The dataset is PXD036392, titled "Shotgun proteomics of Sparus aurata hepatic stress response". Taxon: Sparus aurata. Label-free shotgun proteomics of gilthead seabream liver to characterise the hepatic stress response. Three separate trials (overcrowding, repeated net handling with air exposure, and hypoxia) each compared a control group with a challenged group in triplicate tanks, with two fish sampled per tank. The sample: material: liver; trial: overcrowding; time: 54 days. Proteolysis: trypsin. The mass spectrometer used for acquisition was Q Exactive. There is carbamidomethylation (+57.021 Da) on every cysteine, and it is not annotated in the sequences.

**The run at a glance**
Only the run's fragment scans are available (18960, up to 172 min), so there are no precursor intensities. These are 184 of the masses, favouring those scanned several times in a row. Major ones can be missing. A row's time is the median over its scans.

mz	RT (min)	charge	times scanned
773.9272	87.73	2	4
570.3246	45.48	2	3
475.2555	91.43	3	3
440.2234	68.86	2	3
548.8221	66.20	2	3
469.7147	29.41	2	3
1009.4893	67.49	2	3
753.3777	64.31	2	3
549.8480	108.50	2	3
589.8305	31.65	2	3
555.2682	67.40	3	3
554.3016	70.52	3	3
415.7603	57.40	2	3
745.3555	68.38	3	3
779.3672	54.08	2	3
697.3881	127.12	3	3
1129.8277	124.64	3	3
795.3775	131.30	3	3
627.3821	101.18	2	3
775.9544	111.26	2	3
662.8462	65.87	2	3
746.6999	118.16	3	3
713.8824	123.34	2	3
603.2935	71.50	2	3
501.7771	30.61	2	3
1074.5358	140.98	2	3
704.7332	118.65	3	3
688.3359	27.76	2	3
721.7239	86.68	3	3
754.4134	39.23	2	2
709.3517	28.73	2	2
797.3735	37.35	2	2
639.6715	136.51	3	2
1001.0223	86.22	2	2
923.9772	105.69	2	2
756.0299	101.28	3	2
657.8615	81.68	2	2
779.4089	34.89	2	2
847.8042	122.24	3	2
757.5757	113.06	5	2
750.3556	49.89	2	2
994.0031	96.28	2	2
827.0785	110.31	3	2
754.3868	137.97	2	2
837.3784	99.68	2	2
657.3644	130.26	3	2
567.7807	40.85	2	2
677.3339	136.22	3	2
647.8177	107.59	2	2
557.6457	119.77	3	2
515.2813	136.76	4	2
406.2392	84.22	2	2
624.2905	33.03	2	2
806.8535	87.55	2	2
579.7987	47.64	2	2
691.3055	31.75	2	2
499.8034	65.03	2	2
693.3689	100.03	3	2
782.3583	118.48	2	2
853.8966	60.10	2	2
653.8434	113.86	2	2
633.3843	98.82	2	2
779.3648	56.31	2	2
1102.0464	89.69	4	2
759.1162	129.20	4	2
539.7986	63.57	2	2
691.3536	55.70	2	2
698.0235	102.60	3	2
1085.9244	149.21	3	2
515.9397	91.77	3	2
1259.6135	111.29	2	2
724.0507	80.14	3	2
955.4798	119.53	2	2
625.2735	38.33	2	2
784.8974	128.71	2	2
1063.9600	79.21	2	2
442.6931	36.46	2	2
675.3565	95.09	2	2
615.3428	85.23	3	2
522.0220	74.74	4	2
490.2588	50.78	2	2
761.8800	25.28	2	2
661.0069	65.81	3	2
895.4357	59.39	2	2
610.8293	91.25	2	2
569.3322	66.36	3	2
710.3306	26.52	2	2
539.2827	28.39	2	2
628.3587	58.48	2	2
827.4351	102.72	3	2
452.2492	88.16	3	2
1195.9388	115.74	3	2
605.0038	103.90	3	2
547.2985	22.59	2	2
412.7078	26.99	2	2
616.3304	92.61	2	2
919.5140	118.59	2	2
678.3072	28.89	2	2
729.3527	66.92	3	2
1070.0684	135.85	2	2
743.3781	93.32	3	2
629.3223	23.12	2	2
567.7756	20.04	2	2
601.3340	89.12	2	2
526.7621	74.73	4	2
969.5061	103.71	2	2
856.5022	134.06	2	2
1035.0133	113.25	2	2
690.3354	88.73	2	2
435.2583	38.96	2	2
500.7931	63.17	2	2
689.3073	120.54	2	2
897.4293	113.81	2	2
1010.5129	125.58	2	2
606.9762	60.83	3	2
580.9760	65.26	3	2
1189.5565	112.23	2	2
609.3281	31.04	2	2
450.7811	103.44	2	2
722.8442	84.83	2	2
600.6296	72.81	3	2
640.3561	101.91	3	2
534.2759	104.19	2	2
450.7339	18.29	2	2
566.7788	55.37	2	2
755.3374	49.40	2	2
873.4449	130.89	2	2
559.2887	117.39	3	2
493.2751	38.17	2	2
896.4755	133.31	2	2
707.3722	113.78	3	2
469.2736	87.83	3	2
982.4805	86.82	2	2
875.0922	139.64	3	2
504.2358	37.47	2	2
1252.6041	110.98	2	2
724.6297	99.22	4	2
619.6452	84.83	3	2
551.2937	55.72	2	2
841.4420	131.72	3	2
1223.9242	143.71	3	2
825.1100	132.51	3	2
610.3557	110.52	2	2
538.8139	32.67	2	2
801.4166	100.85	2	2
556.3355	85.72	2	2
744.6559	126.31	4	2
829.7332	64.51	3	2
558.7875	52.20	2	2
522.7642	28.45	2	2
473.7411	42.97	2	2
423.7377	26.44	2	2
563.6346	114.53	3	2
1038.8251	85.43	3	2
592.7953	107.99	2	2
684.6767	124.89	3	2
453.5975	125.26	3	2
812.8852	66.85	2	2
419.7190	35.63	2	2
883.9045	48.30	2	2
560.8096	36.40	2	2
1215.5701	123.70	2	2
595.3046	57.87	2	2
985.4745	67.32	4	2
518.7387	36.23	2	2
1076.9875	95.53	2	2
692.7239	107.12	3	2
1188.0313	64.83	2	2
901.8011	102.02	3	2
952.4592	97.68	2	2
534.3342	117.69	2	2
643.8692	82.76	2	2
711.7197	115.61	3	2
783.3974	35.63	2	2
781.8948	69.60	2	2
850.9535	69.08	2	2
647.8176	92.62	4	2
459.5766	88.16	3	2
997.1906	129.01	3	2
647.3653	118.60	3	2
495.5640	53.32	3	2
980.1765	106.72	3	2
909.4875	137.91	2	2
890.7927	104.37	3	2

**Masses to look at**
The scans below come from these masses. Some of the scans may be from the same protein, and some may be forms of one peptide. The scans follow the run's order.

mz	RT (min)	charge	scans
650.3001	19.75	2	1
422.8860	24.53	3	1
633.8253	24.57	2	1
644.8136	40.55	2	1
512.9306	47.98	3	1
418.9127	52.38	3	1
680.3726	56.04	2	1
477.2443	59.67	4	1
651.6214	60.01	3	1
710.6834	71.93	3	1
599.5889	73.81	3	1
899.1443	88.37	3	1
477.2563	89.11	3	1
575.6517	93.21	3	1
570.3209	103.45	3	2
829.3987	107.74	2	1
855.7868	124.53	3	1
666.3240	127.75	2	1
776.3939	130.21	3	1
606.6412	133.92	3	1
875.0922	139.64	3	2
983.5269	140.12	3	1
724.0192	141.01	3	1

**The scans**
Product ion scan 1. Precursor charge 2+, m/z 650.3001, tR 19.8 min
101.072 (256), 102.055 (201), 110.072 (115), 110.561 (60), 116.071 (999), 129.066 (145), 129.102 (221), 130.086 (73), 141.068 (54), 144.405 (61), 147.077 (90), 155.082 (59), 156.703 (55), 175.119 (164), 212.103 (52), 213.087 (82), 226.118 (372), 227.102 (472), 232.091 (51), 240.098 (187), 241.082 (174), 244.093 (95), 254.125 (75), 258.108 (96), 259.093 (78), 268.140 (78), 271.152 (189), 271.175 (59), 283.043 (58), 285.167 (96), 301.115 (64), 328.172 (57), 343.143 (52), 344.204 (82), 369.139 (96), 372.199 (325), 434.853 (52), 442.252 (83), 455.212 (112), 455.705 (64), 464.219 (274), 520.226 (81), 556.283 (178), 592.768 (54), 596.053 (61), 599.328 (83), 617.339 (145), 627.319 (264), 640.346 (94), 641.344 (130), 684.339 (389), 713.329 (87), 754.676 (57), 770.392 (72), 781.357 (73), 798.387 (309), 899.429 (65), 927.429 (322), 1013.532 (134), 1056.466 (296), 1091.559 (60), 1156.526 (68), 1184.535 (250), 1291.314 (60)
What each peak is:
m/z 116.071: y1 +P
m/z 271.152: b2 +NR
m/z 372.199: b3 +T
m/z 556.283: b5 +PS
m/z 627.319: b6 +A
m/z 684.339: b7 +G
m/z 798.387: b8 +N
m/z 927.429: b9 +E
m/z 464.219: b9++
m/z 1056.466: b10 +E
m/z 1184.535: b11 +Q
m/z 592.768: b11++
m/z 226.118: y2-H2O
m/z 227.102: y2-NH3
m/z 254.125: b2-NH3
m/z 781.357: b8-NH3
m/z 455.212: b9-H2O++
m/z 455.705: b9-NH3++
m/z 520.226: b10-NH3++
m/z 344.204: a3
m/z 599.328: a6
m/z 770.392: a8
m/z 899.429: a9
m/z 129.066: internal AG
m/z 240.098: internal EQ-H2O
m/z 241.082: internal EE-H2O
m/z 244.093: internal NE
m/z 258.108: internal EQ
m/z 259.093: internal EE
m/z 301.115: internal GNE
m/z 101.072: immonium Q
m/z 102.055: immonium E
Hits: {"NRTPSAGNEEQP": 0.99}
Protein: Small glutamine-rich tetratricopeptide repeat-containing protein alpha (SGTA, A0A671UIG8)

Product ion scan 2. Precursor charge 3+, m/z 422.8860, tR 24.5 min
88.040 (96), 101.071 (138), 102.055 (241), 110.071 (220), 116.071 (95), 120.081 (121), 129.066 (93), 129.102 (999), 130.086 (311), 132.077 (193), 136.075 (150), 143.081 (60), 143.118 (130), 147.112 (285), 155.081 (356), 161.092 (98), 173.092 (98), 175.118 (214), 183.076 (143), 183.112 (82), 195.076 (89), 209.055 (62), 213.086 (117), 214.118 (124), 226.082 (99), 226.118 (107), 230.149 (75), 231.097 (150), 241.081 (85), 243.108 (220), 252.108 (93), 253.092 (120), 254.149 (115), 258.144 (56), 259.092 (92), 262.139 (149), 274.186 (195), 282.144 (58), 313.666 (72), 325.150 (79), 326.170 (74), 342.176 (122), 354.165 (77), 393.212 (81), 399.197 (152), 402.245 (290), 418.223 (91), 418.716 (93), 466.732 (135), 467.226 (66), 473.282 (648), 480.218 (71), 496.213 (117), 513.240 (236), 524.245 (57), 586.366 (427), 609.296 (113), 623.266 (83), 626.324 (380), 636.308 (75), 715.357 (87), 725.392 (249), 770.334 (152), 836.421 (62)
What each peak is:
m/z 147.112: y1 +K
m/z 262.139: y2 +D
m/z 399.197: y3 +H
m/z 513.240: y4 +N
m/z 626.324: y5 +L
m/z 313.666: y5++
m/z 725.392: y6 +V
m/z 129.102: y1-H2O
m/z 130.086: y1-NH3
m/z 496.213: y4-NH3
m/z 609.296: y5-NH3
m/z 836.421: y7-NH3
m/z 418.223: y7-H2O++
m/z 418.716: y7-NH3++
m/z 183.076: b2-H2O
m/z 282.144: b3-H2O
m/z 524.245: b5-H2O
m/z 102.055: a1
m/z 173.092: a2
m/z 342.176: internal VNQ
m/z 480.218: internal LNHD
m/z 88.040: immonium D
m/z 101.071: immonium Q
m/z 110.071: immonium H
Hits: {"EAVNQVLNHDK": 0.99}
Protein: Receptor expression-enhancing protein (zgc:101744, A0A671VCX6)

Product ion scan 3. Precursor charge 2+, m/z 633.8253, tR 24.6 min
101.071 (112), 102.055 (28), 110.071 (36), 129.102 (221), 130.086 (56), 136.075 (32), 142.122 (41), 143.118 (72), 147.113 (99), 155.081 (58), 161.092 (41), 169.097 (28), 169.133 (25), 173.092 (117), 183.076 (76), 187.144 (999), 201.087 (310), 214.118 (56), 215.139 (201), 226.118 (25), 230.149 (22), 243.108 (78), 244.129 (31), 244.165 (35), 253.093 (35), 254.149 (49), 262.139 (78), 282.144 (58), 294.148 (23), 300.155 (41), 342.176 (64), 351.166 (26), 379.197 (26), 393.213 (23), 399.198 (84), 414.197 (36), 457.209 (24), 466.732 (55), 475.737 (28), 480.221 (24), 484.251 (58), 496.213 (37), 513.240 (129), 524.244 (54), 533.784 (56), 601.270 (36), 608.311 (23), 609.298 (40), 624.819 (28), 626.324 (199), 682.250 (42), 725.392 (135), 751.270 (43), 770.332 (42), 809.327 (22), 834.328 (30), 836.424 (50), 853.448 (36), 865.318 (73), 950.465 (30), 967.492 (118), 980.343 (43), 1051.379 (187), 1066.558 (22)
The same neutral mass as scan 2, in a different charge state and at about the same time. Recurring here: scan 2's y1, y2, y3, y4, y5 and y6.
What each peak is:
m/z 147.113: y1 +K
m/z 262.139: y2 +D
m/z 399.198: y3 +H
m/z 513.240: y4 +N
m/z 626.324: y5 +L
m/z 725.392: y6 +V
m/z 853.448: y7 +Q
m/z 967.492: y8 +N
m/z 484.251: y8++
m/z 1066.558: y9 +V
m/z 533.784: y9++
m/z 201.087: b2 +EA
m/z 300.155: b3 +V
m/z 414.197: b4 +N
m/z 129.102: y1-H2O
m/z 130.086: y1-NH3
m/z 244.129: y2-H2O
m/z 496.213: y4-NH3
m/z 608.311: y5-H2O
m/z 609.298: y5-NH3
m/z 836.424: y7-NH3
m/z 950.465: y8-NH3
m/z 475.737: y8-NH3++
m/z 183.076: b2-H2O
m/z 282.144: b3-H2O
m/z 524.244: b5-H2O
m/z 102.055: a1
m/z 173.092: a2
m/z 624.819: prec-H2O++
m/z 214.118: internal VN
m/z 243.108: internal NQ
m/z 253.093: internal HD
m/z 342.176: internal VNQ
m/z 480.221: internal LNHD
m/z 101.071: immonium Q
m/z 110.071: immonium H
Hits: {"EAVNQVLNHDK": 0.99}
Protein: Receptor expression-enhancing protein (zgc:101744, A0A671VCX6)

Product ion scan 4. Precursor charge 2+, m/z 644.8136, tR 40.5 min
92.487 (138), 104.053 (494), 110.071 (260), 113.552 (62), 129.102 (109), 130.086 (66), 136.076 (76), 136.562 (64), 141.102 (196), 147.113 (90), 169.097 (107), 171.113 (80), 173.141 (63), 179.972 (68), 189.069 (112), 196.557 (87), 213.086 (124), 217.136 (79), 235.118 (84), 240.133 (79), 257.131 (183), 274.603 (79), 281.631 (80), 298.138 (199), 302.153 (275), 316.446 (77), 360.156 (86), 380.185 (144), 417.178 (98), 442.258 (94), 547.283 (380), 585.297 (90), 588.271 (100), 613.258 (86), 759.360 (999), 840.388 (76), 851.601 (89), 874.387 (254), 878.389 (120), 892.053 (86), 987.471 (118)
What each peak is:
m/z 147.113: y1 +K
m/z 547.283: y4 +ERD
m/z 759.360: y6 +PD
m/z 380.185: y6++
m/z 874.387: y7 +D
m/z 987.471: y8 +L
m/z 588.271: y10++ +GM
m/z 171.113: b2 +LG
m/z 302.153: b3 +M
m/z 129.102: y1-H2O
m/z 130.086: y1-NH3
m/z 189.069: internal GM
m/z 213.086: internal DP
m/z 360.156: internal MLD
m/z 417.178: internal GMLD
m/z 613.258: internal PDERD
m/z 104.053: immonium M
Hits: {"LGMLDPDERDK": 0.99}
Protein: Peroxiredoxin-6 (prdx6, A0A671V7L5)

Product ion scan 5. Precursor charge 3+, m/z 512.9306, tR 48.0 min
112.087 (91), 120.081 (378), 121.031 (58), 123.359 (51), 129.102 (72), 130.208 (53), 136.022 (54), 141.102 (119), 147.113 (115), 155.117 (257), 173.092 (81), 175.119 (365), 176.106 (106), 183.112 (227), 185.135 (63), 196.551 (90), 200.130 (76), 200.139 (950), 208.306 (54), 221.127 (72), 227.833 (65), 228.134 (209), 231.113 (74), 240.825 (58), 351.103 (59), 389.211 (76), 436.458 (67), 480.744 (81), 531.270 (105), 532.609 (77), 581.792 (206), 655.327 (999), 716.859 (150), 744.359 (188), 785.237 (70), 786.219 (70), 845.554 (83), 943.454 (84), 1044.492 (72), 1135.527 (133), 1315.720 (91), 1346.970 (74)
What each peak is:
m/z 175.119: y1 +R
m/z 389.211: y3 +VD
m/z 480.744: y8++
m/z 531.270: y9++ +T
m/z 581.792: y10++ +T
m/z 655.327: y11++ +F
m/z 228.134: b2 +NI
m/z 744.359: y6-NH3
m/z 943.454: y8-NH3
m/z 200.139: a2
m/z 173.092: internal TA
m/z 112.087: immonium R-NH3
m/z 120.081: immonium F
Hits: {"NIFTTAQSERVDR": 0.99}
Protein: Sulfotransferase (LOC115575714, A0A671Z0U9)

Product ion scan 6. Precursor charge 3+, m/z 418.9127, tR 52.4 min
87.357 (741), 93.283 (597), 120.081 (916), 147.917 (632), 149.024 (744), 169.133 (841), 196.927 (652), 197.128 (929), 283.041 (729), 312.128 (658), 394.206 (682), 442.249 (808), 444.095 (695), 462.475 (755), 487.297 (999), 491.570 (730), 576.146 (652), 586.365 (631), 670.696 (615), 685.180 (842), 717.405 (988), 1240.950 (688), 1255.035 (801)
What each peak is:
m/z 487.297: y4
m/z 586.365: y5 +V
m/z 717.405: y6 +M
Hits: {"EIVPVMVPSRK": 0.90}
Protein: Acetyl-CoA acetyltransferase 2 (ACAT2, A0A671V261)

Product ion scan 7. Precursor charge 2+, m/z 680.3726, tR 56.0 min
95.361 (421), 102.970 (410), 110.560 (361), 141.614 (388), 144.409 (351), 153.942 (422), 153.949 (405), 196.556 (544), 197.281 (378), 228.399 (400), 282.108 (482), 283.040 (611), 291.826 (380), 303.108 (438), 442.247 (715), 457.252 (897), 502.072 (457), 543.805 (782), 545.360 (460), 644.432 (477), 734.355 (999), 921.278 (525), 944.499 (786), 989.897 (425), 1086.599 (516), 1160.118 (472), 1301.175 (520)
What each peak is:
m/z 545.360: y5
m/z 644.432: y6 +V
m/z 1086.599: y10
m/z 543.805: y10++
Hits: {"VSSPDTEVTVVVK": 0.90}
Protein: Si:ch211-93g23.2 (LOC115576828, A0A671Y8Z8)

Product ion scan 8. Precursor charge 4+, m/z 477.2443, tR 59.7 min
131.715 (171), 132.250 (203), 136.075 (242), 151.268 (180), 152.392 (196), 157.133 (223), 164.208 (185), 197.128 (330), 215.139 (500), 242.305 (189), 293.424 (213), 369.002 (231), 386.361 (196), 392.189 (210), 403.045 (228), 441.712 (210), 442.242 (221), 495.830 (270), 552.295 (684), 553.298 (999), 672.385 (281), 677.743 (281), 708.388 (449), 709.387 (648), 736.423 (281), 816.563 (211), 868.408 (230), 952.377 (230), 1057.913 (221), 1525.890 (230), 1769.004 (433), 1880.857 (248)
What each peak is:
m/z 709.387: y12++
m/z 215.139: b2 +TL
m/z 197.128: b2-H2O
Hits: {"TLNCPELFAEWKGNVK": 0.60}
Protein: Aspartate aminotransferase (GOT1, A0A671WT87), if the peptide is right

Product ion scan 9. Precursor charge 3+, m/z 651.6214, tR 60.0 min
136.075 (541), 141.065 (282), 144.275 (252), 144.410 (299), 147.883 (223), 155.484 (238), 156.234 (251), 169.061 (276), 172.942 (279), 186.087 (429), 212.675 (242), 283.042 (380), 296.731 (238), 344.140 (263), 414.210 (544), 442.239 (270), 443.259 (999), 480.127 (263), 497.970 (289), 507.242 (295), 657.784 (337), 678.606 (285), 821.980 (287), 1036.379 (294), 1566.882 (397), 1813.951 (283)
What each peak is:
m/z 414.210: y6++
m/z 507.242: y8++ +AD
m/z 657.784: y11++ +ADD
m/z 136.075: immonium Y
Hits: {"YGDFRADDADEFGYRR": 0.60}
Protein: Staphylococcal nuclease domain-containing protein (SND1, A0A671Z3A8), if the peptide is right

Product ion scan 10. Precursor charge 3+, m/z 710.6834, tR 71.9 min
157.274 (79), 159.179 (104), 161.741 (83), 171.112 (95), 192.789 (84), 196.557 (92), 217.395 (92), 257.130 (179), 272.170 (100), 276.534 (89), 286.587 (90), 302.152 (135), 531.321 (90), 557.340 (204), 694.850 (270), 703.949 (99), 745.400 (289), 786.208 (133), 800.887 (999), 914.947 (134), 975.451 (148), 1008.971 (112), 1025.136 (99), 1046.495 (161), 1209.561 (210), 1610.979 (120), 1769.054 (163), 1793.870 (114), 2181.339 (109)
Compared with scan 4, the neutral mass is about 841.42 Da heavier. The peaks in common include that scan's b2 and b3. Shifted by that mass, divided by the ion's charge: scan 4's y6++ to 800.887 (y14++ here), y10++ to 1008.971 (y18++ here).
What each peak is:
m/z 557.340: y5
m/z 745.400: y7 +GM
m/z 694.850: y12++
m/z 800.887: y14++ +PD
m/z 914.947: y16++ +LD
m/z 1008.971: y18++ +GM
m/z 171.112: b2 +LG
m/z 302.152: b3 +M
Hits: {"LGMLDPDERDKDGMPLTAR": 0.90}
Protein: Peroxiredoxin-6 (prdx6, A0A671V7L5)

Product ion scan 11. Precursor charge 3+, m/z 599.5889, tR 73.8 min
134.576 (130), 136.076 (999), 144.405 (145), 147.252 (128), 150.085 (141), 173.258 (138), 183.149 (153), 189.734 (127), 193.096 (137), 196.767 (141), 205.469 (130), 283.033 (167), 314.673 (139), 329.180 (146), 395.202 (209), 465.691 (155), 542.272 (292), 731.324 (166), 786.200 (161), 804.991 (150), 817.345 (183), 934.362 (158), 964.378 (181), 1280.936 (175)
What each peak is:
m/z 395.202: y3 +GYR
m/z 542.272: y4 +F
m/z 731.324: y12++
m/z 817.345: y14++ +GD
m/z 193.096: a2
m/z 136.076: immonium Y
Hits: {"YGDFRADDADEFGYR": 0.90}
Protein: Staphylococcal nuclease domain-containing protein (SND1, A0A671Z3A8)

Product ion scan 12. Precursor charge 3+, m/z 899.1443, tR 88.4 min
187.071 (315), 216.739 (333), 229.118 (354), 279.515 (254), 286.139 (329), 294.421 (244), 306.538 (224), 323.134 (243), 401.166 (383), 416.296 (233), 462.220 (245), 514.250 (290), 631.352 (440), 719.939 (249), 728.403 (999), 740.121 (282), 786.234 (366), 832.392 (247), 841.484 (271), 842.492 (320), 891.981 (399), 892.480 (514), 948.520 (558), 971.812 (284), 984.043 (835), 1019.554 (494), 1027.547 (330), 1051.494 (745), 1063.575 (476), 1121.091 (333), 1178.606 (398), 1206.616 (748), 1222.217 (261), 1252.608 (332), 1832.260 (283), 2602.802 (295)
What each peak is:
m/z 631.352: y7
m/z 891.981: y18++
m/z 948.520: y19++ +I
m/z 984.043: y20++ +A
m/z 1019.554: y21++ +A
m/z 1206.616: y25++
m/z 286.139: internal LGD
m/z 401.166: internal LGDD
m/z 892.480: y18++ iso1
Hits: {"VALGDDSAAIQENRVGGVQALGGTGALR": 0.60}
Protein: Aspartate aminotransferase (GOT1, A0A671WT87), if the peptide is right

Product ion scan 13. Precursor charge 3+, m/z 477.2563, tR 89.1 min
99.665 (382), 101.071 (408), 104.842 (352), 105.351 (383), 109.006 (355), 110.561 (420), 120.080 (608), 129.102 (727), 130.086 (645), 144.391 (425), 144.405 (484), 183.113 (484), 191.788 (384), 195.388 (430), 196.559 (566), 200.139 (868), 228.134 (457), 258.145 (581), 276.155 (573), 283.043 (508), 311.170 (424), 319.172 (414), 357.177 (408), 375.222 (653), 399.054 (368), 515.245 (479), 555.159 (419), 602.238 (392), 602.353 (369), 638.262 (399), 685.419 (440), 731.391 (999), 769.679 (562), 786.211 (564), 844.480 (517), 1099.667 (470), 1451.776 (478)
What each peak is:
m/z 276.155: y2 +EK
m/z 375.222: y3 +V
m/z 602.353: y5 +QV
m/z 731.391: y6 +E
m/z 844.480: y7 +I
m/z 228.134: b2 +NL
m/z 515.245: b5 +SEA
m/z 129.102: y1-H2O
m/z 130.086: y1-NH3
m/z 258.145: y2-H2O
m/z 200.139: a2
m/z 357.177: internal EQV
m/z 101.071: immonium Q
Hits: {"NLSEAAIEQVVEK": 0.99}
Protein: Sulfotransferase (LOC115575714, A0A671Z0U9)

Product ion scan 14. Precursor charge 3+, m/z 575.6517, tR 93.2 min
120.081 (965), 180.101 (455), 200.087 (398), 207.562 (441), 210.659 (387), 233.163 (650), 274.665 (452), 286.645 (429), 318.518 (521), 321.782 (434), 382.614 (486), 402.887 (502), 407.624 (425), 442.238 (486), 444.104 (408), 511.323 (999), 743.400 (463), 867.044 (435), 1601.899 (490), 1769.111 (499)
What each peak is:
m/z 511.323: y5
m/z 286.645: b5++
m/z 442.238: b8++ +LTP
m/z 233.163: a2
m/z 120.081: immonium F
Hits: {"LFSSHLTPALM(ox)PPGLK": 0.60}
Protein: Sulfotransferase (LOC115575714, A0A671Z0U9), if the peptide is right

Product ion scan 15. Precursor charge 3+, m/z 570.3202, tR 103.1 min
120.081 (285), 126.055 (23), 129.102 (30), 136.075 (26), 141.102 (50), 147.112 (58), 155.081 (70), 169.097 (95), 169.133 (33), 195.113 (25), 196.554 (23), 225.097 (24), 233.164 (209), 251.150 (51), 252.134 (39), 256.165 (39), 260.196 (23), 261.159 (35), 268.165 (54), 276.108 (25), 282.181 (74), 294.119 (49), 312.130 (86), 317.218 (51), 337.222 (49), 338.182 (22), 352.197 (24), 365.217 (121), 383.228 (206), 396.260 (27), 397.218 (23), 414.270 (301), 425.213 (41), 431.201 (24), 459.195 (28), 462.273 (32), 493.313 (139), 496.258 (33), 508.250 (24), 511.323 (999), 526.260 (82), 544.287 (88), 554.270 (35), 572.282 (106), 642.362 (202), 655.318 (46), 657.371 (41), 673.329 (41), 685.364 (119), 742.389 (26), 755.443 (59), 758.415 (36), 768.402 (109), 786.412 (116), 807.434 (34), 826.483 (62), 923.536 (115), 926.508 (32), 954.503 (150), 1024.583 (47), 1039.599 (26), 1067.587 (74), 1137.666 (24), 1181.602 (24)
What each peak is:
m/z 147.112: y1 +K
m/z 260.196: y2 +L
m/z 317.218: y3 +G
m/z 414.270: y4 +P
m/z 511.323: y5 +P
m/z 256.165: y5++
m/z 642.362: y6 +M
m/z 755.443: y7 +L
m/z 826.483: y8 +A
m/z 923.536: y9 +P
m/z 462.273: y9++
m/z 1024.583: y10 +T
m/z 1137.666: y11 +L
m/z 261.159: b2 +LF
m/z 572.282: b5 +SSH
m/z 685.364: b6 +L
m/z 786.412: b7 +T
m/z 954.503: b9 +PA
m/z 1067.587: b10 +L
m/z 129.102: y1-H2O
m/z 396.260: y4-H2O
m/z 554.270: b5-H2O
m/z 768.402: b7-H2O
m/z 233.164: a2
m/z 544.287: a5
m/z 657.371: a6
m/z 758.415: a7
m/z 926.508: a9
m/z 141.102: internal PA-CO
m/z 155.081: internal PG
m/z 169.097: internal PA
m/z 195.113: internal PP
m/z 225.097: internal SH
m/z 251.150: internal HL
m/z 252.134: internal PPG
m/z 268.165: internal PGL
m/z 282.181: internal PAL
m/z 294.119: internal SSH-H2O
m/z 312.130: internal SSH
m/z 338.182: internal SHL
m/z 352.197: internal HLT
m/z 365.217: internal PPGL
m/z 383.228: internal LTPA
m/z 425.213: internal SSHL
m/z 459.195: internal FSSH
m/z 120.081: immonium F
Hits: {"LFSSHLTPALMPPGLK": 0.99}
Protein: Sulfotransferase (LOC115575714, A0A671Z0U9)

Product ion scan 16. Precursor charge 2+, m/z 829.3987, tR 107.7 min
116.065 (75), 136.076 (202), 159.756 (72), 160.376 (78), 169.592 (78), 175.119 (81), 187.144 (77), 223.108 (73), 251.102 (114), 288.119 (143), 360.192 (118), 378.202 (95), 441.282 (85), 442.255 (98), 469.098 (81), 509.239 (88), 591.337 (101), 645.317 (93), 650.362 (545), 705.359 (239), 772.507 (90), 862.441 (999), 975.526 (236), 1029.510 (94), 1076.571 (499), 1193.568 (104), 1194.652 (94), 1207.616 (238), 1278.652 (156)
What each peak is:
m/z 175.119: y1 +R
m/z 650.362: y5
m/z 862.441: y7 +PD
m/z 975.526: y8 +L
m/z 1076.571: y9 +T
m/z 1207.616: y10 +M
m/z 1278.652: y11 +A
m/z 251.102: b2 +YS
m/z 223.108: a2
m/z 288.119: internal SEA
m/z 136.076: immonium Y
Hits: {"YSEAMTLPDSFIQR": 0.99}
Protein: Pyruvate kinase (PKLR, A0A671X2A5)

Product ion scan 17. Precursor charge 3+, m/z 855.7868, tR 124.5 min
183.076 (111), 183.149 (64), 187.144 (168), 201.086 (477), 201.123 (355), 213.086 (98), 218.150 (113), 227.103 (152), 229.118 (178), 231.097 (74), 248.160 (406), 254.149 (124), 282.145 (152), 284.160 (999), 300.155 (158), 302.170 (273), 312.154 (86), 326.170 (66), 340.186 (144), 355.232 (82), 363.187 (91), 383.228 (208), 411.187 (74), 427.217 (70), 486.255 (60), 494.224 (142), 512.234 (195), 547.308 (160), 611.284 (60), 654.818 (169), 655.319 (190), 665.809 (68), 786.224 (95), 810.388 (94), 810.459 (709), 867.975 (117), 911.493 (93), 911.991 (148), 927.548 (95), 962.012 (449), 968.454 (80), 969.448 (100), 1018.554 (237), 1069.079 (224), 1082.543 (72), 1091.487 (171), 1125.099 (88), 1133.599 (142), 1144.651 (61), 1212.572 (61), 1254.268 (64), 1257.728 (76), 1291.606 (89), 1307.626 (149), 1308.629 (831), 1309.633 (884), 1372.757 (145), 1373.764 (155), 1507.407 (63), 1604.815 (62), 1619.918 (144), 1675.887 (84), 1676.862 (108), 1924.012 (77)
What each peak is:
m/z 248.160: y2 +TK
m/z 363.187: y3 +D
m/z 547.308: y5 +AL
m/z 927.548: y9
m/z 1619.918: y14
m/z 810.459: y14++
m/z 867.975: y15++ +D
m/z 911.493: y16++ +S
m/z 962.012: y17++ +T
m/z 1018.554: y18++ +I
m/z 1069.079: y19++ +T
m/z 1133.599: y20++ +E
m/z 201.086: b2 +EA
m/z 300.155: b3 +V
m/z 183.076: b2-H2O
m/z 282.145: b3-H2O
m/z 411.187: b4-H2O
m/z 512.234: b5-H2O
m/z 284.160: internal ITS-H2O
m/z 302.170: internal ITS
m/z 326.170: internal DPL
m/z 355.232: internal VAIA
m/z 911.991: y16++ iso1
Hits: {"EAVETITSDPLYYRPVAIALDTK": 0.99}
Protein: Pyruvate kinase (PKLR, A0A671X2A5)

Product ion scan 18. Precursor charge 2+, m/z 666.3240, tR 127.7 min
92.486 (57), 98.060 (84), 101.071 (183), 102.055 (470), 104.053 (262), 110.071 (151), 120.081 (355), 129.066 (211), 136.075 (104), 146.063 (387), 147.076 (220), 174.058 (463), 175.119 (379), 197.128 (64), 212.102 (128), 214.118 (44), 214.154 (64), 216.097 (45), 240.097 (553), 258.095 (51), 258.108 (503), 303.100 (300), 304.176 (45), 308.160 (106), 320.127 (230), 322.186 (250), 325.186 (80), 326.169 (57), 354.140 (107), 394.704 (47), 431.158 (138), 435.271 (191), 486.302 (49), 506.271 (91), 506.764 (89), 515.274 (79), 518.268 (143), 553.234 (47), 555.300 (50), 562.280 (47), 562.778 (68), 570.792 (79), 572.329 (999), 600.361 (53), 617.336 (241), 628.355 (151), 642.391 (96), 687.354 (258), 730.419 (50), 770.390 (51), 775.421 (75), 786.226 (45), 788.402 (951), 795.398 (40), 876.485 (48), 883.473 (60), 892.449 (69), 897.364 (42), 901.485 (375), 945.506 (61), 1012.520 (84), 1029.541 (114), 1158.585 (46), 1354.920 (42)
What each peak is:
m/z 175.119: y1 +R
m/z 322.186: y2 +F
m/z 435.271: y3 +L
m/z 572.329: y4 +H
m/z 687.354: y5 +D
m/z 788.402: y6 +T
m/z 394.704: y6++
m/z 901.485: y7 +I
m/z 1029.541: y8 +Q
m/z 515.274: y8++
m/z 1158.585: y9 +E
m/z 174.058: b1 +(ac)-M
m/z 303.100: b2 +E
m/z 431.158: b3 +Q
m/z 555.300: y4-NH3
m/z 770.390: y6-H2O
m/z 883.473: y7-H2O
m/z 1012.520: y8-NH3
m/z 506.271: y8-H2O++
m/z 506.764: y8-NH3++
m/z 570.792: y9-H2O++
m/z 146.063: a1
m/z 240.097: internal EQ-H2O
m/z 258.108: internal EQ
m/z 354.140: internal TDH
m/z 101.071: immonium Q
m/z 102.055: immonium E
m/z 104.053: immonium M
m/z 110.071: immonium H
m/z 120.081: immonium F
Hits: {"(ac)-MEQITDHLFR": 0.99}
Protein: Sulfotransferase (LOC115575714, A0A671Z0U9)
Probable second peptide in the scan: FRPNIFQFTNIVSNAAR/3 at m/z 665.69, with b2 304.176, y5 518.268, y6 617.336, b5 628.355, y7 730.419, b6 775.421, y9 945.506

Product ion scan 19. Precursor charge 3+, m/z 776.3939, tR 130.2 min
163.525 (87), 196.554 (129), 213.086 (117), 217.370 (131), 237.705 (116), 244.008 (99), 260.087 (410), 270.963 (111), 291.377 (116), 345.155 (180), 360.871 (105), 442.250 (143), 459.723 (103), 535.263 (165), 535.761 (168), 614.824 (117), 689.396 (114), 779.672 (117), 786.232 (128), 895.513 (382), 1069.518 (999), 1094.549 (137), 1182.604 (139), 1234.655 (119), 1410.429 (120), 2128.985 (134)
What each peak is:
m/z 1069.518: y10
m/z 535.263: y10++
m/z 1182.604: y11 +I
m/z 260.087: b3 +SGD
m/z 345.155: internal TGW
m/z 535.761: y10++ iso1
Hits: {"SGDMVIVVTGWIPGSGHTNIMR": 0.60}
Protein: Pyruvate kinase (PKLR, A0A671X2A5), if the peptide is right

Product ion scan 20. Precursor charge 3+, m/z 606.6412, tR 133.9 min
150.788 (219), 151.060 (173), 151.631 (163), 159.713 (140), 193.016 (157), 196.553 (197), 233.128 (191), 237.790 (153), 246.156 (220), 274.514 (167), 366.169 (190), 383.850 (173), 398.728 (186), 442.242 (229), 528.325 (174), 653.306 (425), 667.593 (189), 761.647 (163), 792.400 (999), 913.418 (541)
What each peak is:
m/z 246.156: y2 +AR
m/z 653.306: y5 +MFE
m/z 913.418: y7 +PY
m/z 792.400: b6
Hits: {"FRPLYDIPYMFEAR": 0.90}
Protein: Staphylococcal nuclease domain-containing protein (SND1, A0A671Z3A8)

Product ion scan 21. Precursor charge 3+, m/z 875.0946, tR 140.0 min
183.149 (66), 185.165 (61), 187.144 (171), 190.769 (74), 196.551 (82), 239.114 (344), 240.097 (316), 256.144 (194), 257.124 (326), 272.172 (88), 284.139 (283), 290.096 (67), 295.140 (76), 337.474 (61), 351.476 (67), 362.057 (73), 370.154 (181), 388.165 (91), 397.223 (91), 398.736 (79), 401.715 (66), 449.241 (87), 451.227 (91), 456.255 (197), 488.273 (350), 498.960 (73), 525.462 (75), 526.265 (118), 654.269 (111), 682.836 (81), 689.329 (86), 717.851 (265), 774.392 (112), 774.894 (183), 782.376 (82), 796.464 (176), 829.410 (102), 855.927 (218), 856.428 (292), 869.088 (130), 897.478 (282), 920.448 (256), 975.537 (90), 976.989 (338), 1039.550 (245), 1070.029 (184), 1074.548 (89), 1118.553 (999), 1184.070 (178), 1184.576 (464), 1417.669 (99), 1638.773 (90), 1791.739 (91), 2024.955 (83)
What each peak is:
m/z 272.172: y2 +PR
m/z 456.255: y4 +PS
m/z 975.537: y8
m/z 488.273: y8++
m/z 717.851: y13++
m/z 774.392: y14++ +L
m/z 855.927: y15++ +Y
m/z 920.448: y16++ +E
m/z 976.989: y17++ +L
m/z 1070.029: y18++ +W
m/z 1118.553: y19++ +P
m/z 1184.070: y20++ +M
m/z 257.124: b2 +QQ
m/z 388.165: b3 +M
m/z 1417.669: y13-NH3
m/z 239.114: b2-H2O
m/z 240.097: b2-NH3
m/z 370.154: b3-H2O
m/z 654.269: b5-NH3
m/z 869.088: prec-H2O+++
m/z 256.144: internal PW-CO
m/z 284.139: internal PW
m/z 397.223: internal PWL
m/z 526.265: internal PWLE
m/z 689.329: internal PWLEY
m/z 774.894: y14++ iso1
m/z 856.428: y15++ iso1
m/z 1184.576: y20++ iso1
Hits: {"QQMPWLEYLAGSEDYSLRPSPR": 0.99}
Protein: a variant or close relative of Sulfotransferase (LOC115575714, A0A671Z0U9)

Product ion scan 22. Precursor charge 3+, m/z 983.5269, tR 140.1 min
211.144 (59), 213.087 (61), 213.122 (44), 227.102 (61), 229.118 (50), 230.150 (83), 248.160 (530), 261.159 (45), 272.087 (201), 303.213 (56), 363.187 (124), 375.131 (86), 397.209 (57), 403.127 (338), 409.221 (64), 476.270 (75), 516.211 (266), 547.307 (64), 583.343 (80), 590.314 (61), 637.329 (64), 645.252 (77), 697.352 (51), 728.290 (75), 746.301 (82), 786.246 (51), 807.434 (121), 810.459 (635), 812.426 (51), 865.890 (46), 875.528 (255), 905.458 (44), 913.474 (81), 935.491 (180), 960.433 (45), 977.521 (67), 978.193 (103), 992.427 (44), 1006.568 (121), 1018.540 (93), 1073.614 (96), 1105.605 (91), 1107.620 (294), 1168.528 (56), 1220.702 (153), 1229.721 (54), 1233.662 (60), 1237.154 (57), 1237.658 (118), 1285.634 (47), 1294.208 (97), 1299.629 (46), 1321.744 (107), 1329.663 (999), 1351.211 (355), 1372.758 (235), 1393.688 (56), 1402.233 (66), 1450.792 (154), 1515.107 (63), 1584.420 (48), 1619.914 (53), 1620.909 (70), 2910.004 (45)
Against scan 17, this peptide measures about 383.22 Da heavier. Recurring here: scan 17's y2, y3, y5, y14 and y14++.
What each peak is:
m/z 248.160: y2 +TK
m/z 363.187: y3 +D
m/z 476.270: y4 +L
m/z 547.307: y5 +A
m/z 1619.914: y14
m/z 810.459: y14++
m/z 812.426: b7
m/z 913.474: b8 +T
m/z 1329.663: b12
m/z 1237.154: b22++
m/z 1351.211: b24++ +LD
m/z 230.150: y2-H2O
m/z 977.521: prec-H2O+++
m/z 211.144: internal PL
m/z 213.087: internal DP
m/z 229.118: internal VE
m/z 1237.658: b22++ iso1
m/z 1620.909: y14 iso1
Hits: {"NIREAVETITSDPLYYRPVAIALDTK": 0.90}
Protein: Pyruvate kinase (PKLR, A0A671X2A5)

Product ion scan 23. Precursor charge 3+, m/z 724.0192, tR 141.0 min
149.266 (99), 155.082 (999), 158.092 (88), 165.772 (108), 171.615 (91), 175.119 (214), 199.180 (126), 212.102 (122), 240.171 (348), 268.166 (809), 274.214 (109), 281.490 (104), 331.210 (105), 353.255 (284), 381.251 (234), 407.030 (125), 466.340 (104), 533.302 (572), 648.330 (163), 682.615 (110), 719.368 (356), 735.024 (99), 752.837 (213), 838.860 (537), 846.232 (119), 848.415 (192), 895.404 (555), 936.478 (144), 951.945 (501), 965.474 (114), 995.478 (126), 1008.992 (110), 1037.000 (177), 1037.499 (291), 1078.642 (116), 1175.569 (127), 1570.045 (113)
What each peak is:
m/z 175.119: y1 +R
m/z 331.210: y3 +VG
m/z 533.302: y5 +TT
m/z 648.330: y6 +D
m/z 719.368: y7 +A
m/z 848.415: y8 +E
m/z 995.478: y9 +F
m/z 752.837: y13++
m/z 838.860: y15++ +GD
m/z 895.404: y16++ +L
m/z 951.945: y17++ +L
m/z 1037.000: y19++ +GI
m/z 155.082: b2 +PG
m/z 268.166: b3 +I
m/z 381.251: b4 +L
m/z 1175.569: b11
m/z 158.092: y1-NH3
m/z 240.171: a3
m/z 353.255: a4
m/z 212.102: internal PN
m/z 1037.499: y19++ iso1
Hits: {"PGILLGDEFPNFEADTTVGR and a sodium ion in place of a proton (+21.982 Da), position not fixed by the fragments": 0.90}
Protein: Peroxiredoxin-6 (prdx6, A0A671V7L5)

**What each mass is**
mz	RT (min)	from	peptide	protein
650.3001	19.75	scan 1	NRTPSAGNEEQP	SGTA
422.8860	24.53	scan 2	EAVNQVLNHDK	Receptor expression-enhancing protein (A0A671VCX6)
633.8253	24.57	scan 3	EAVNQVLNHDK	Receptor expression-enhancing protein (A0A671VCX6)
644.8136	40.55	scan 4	LGMLDPDERDK	prdx6
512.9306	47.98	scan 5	NIFTTAQSERVDR	Sulfotransferase (A0A671Z0U9)
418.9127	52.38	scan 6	EIVPVMVPSRK	ACAT2
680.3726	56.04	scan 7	VSSPDTEVTVVVK	Si:ch211-93g23.2 (A0A671Y8Z8)
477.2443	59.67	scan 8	TLNCPELFAEWKGNVK (uncertain)	GOT1, if the peptide is right
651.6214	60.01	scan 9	YGDFRADDADEFGYRR (uncertain)	SND1, if the peptide is right
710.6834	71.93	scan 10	LGMLDPDERDKDGMPLTAR	prdx6
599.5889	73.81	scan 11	YGDFRADDADEFGYR	SND1
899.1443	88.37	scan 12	VALGDDSAAIQENRVGGVQALGGTGALR (uncertain)	GOT1, if the peptide is right
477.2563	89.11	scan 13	NLSEAAIEQVVEK	Sulfotransferase (A0A671Z0U9)
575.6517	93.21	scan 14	LFSSHLTPALM(ox)PPGLK (uncertain)	Sulfotransferase (A0A671Z0U9), if the peptide is right
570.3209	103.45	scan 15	LFSSHLTPALMPPGLK	Sulfotransferase (A0A671Z0U9)
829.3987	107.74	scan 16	YSEAMTLPDSFIQR	PKLR
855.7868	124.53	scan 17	EAVETITSDPLYYRPVAIALDTK	PKLR
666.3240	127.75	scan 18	(ac)-MEQITDHLFR	Sulfotransferase (A0A671Z0U9)
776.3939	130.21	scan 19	SGDMVIVVTGWIPGSGHTNIMR (uncertain)	PKLR, if the peptide is right
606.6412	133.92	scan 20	FRPLYDIPYMFEAR	SND1
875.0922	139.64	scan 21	QQMPWLEYLAGSEDYSLRPSPR	a variant or close relative of Sulfotransferase (A0A671Z0U9)
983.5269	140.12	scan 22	NIREAVETITSDPLYYRPVAIALDTK	PKLR
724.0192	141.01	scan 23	PGILLGDEFPNFEADTTVGR with a sodium ion in place of a proton (+21.982 Da); the site is not settled	prdx6

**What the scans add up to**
- Scans 4, 10 and 23: 3 peptides of Peroxiredoxin-6 (prdx6, A0A671V7L5). These scans cover residues 2-21 and 112-130 of its 229 residues.
- Scans 5, 13, 15, 18 and 21: 5 peptides of Sulfotransferase (LOC115575714, A0A671Z0U9) or of its close relatives. Scan 14 may belong here too.
- Scans 11 and 20: 2 peptides of Staphylococcal nuclease domain-containing protein (SND1, A0A671Z3A8). These scans cover residues 391-404 and 896-910 of its 911 residues. Scan 9 may belong here too.
- Scans 16, 17 and 22: 3 peptides of Pyruvate kinase (PKLR, A0A671X2A5). These scans cover residues 49-62 and 137-162 of its 579 residues. Scan 19 may belong here too.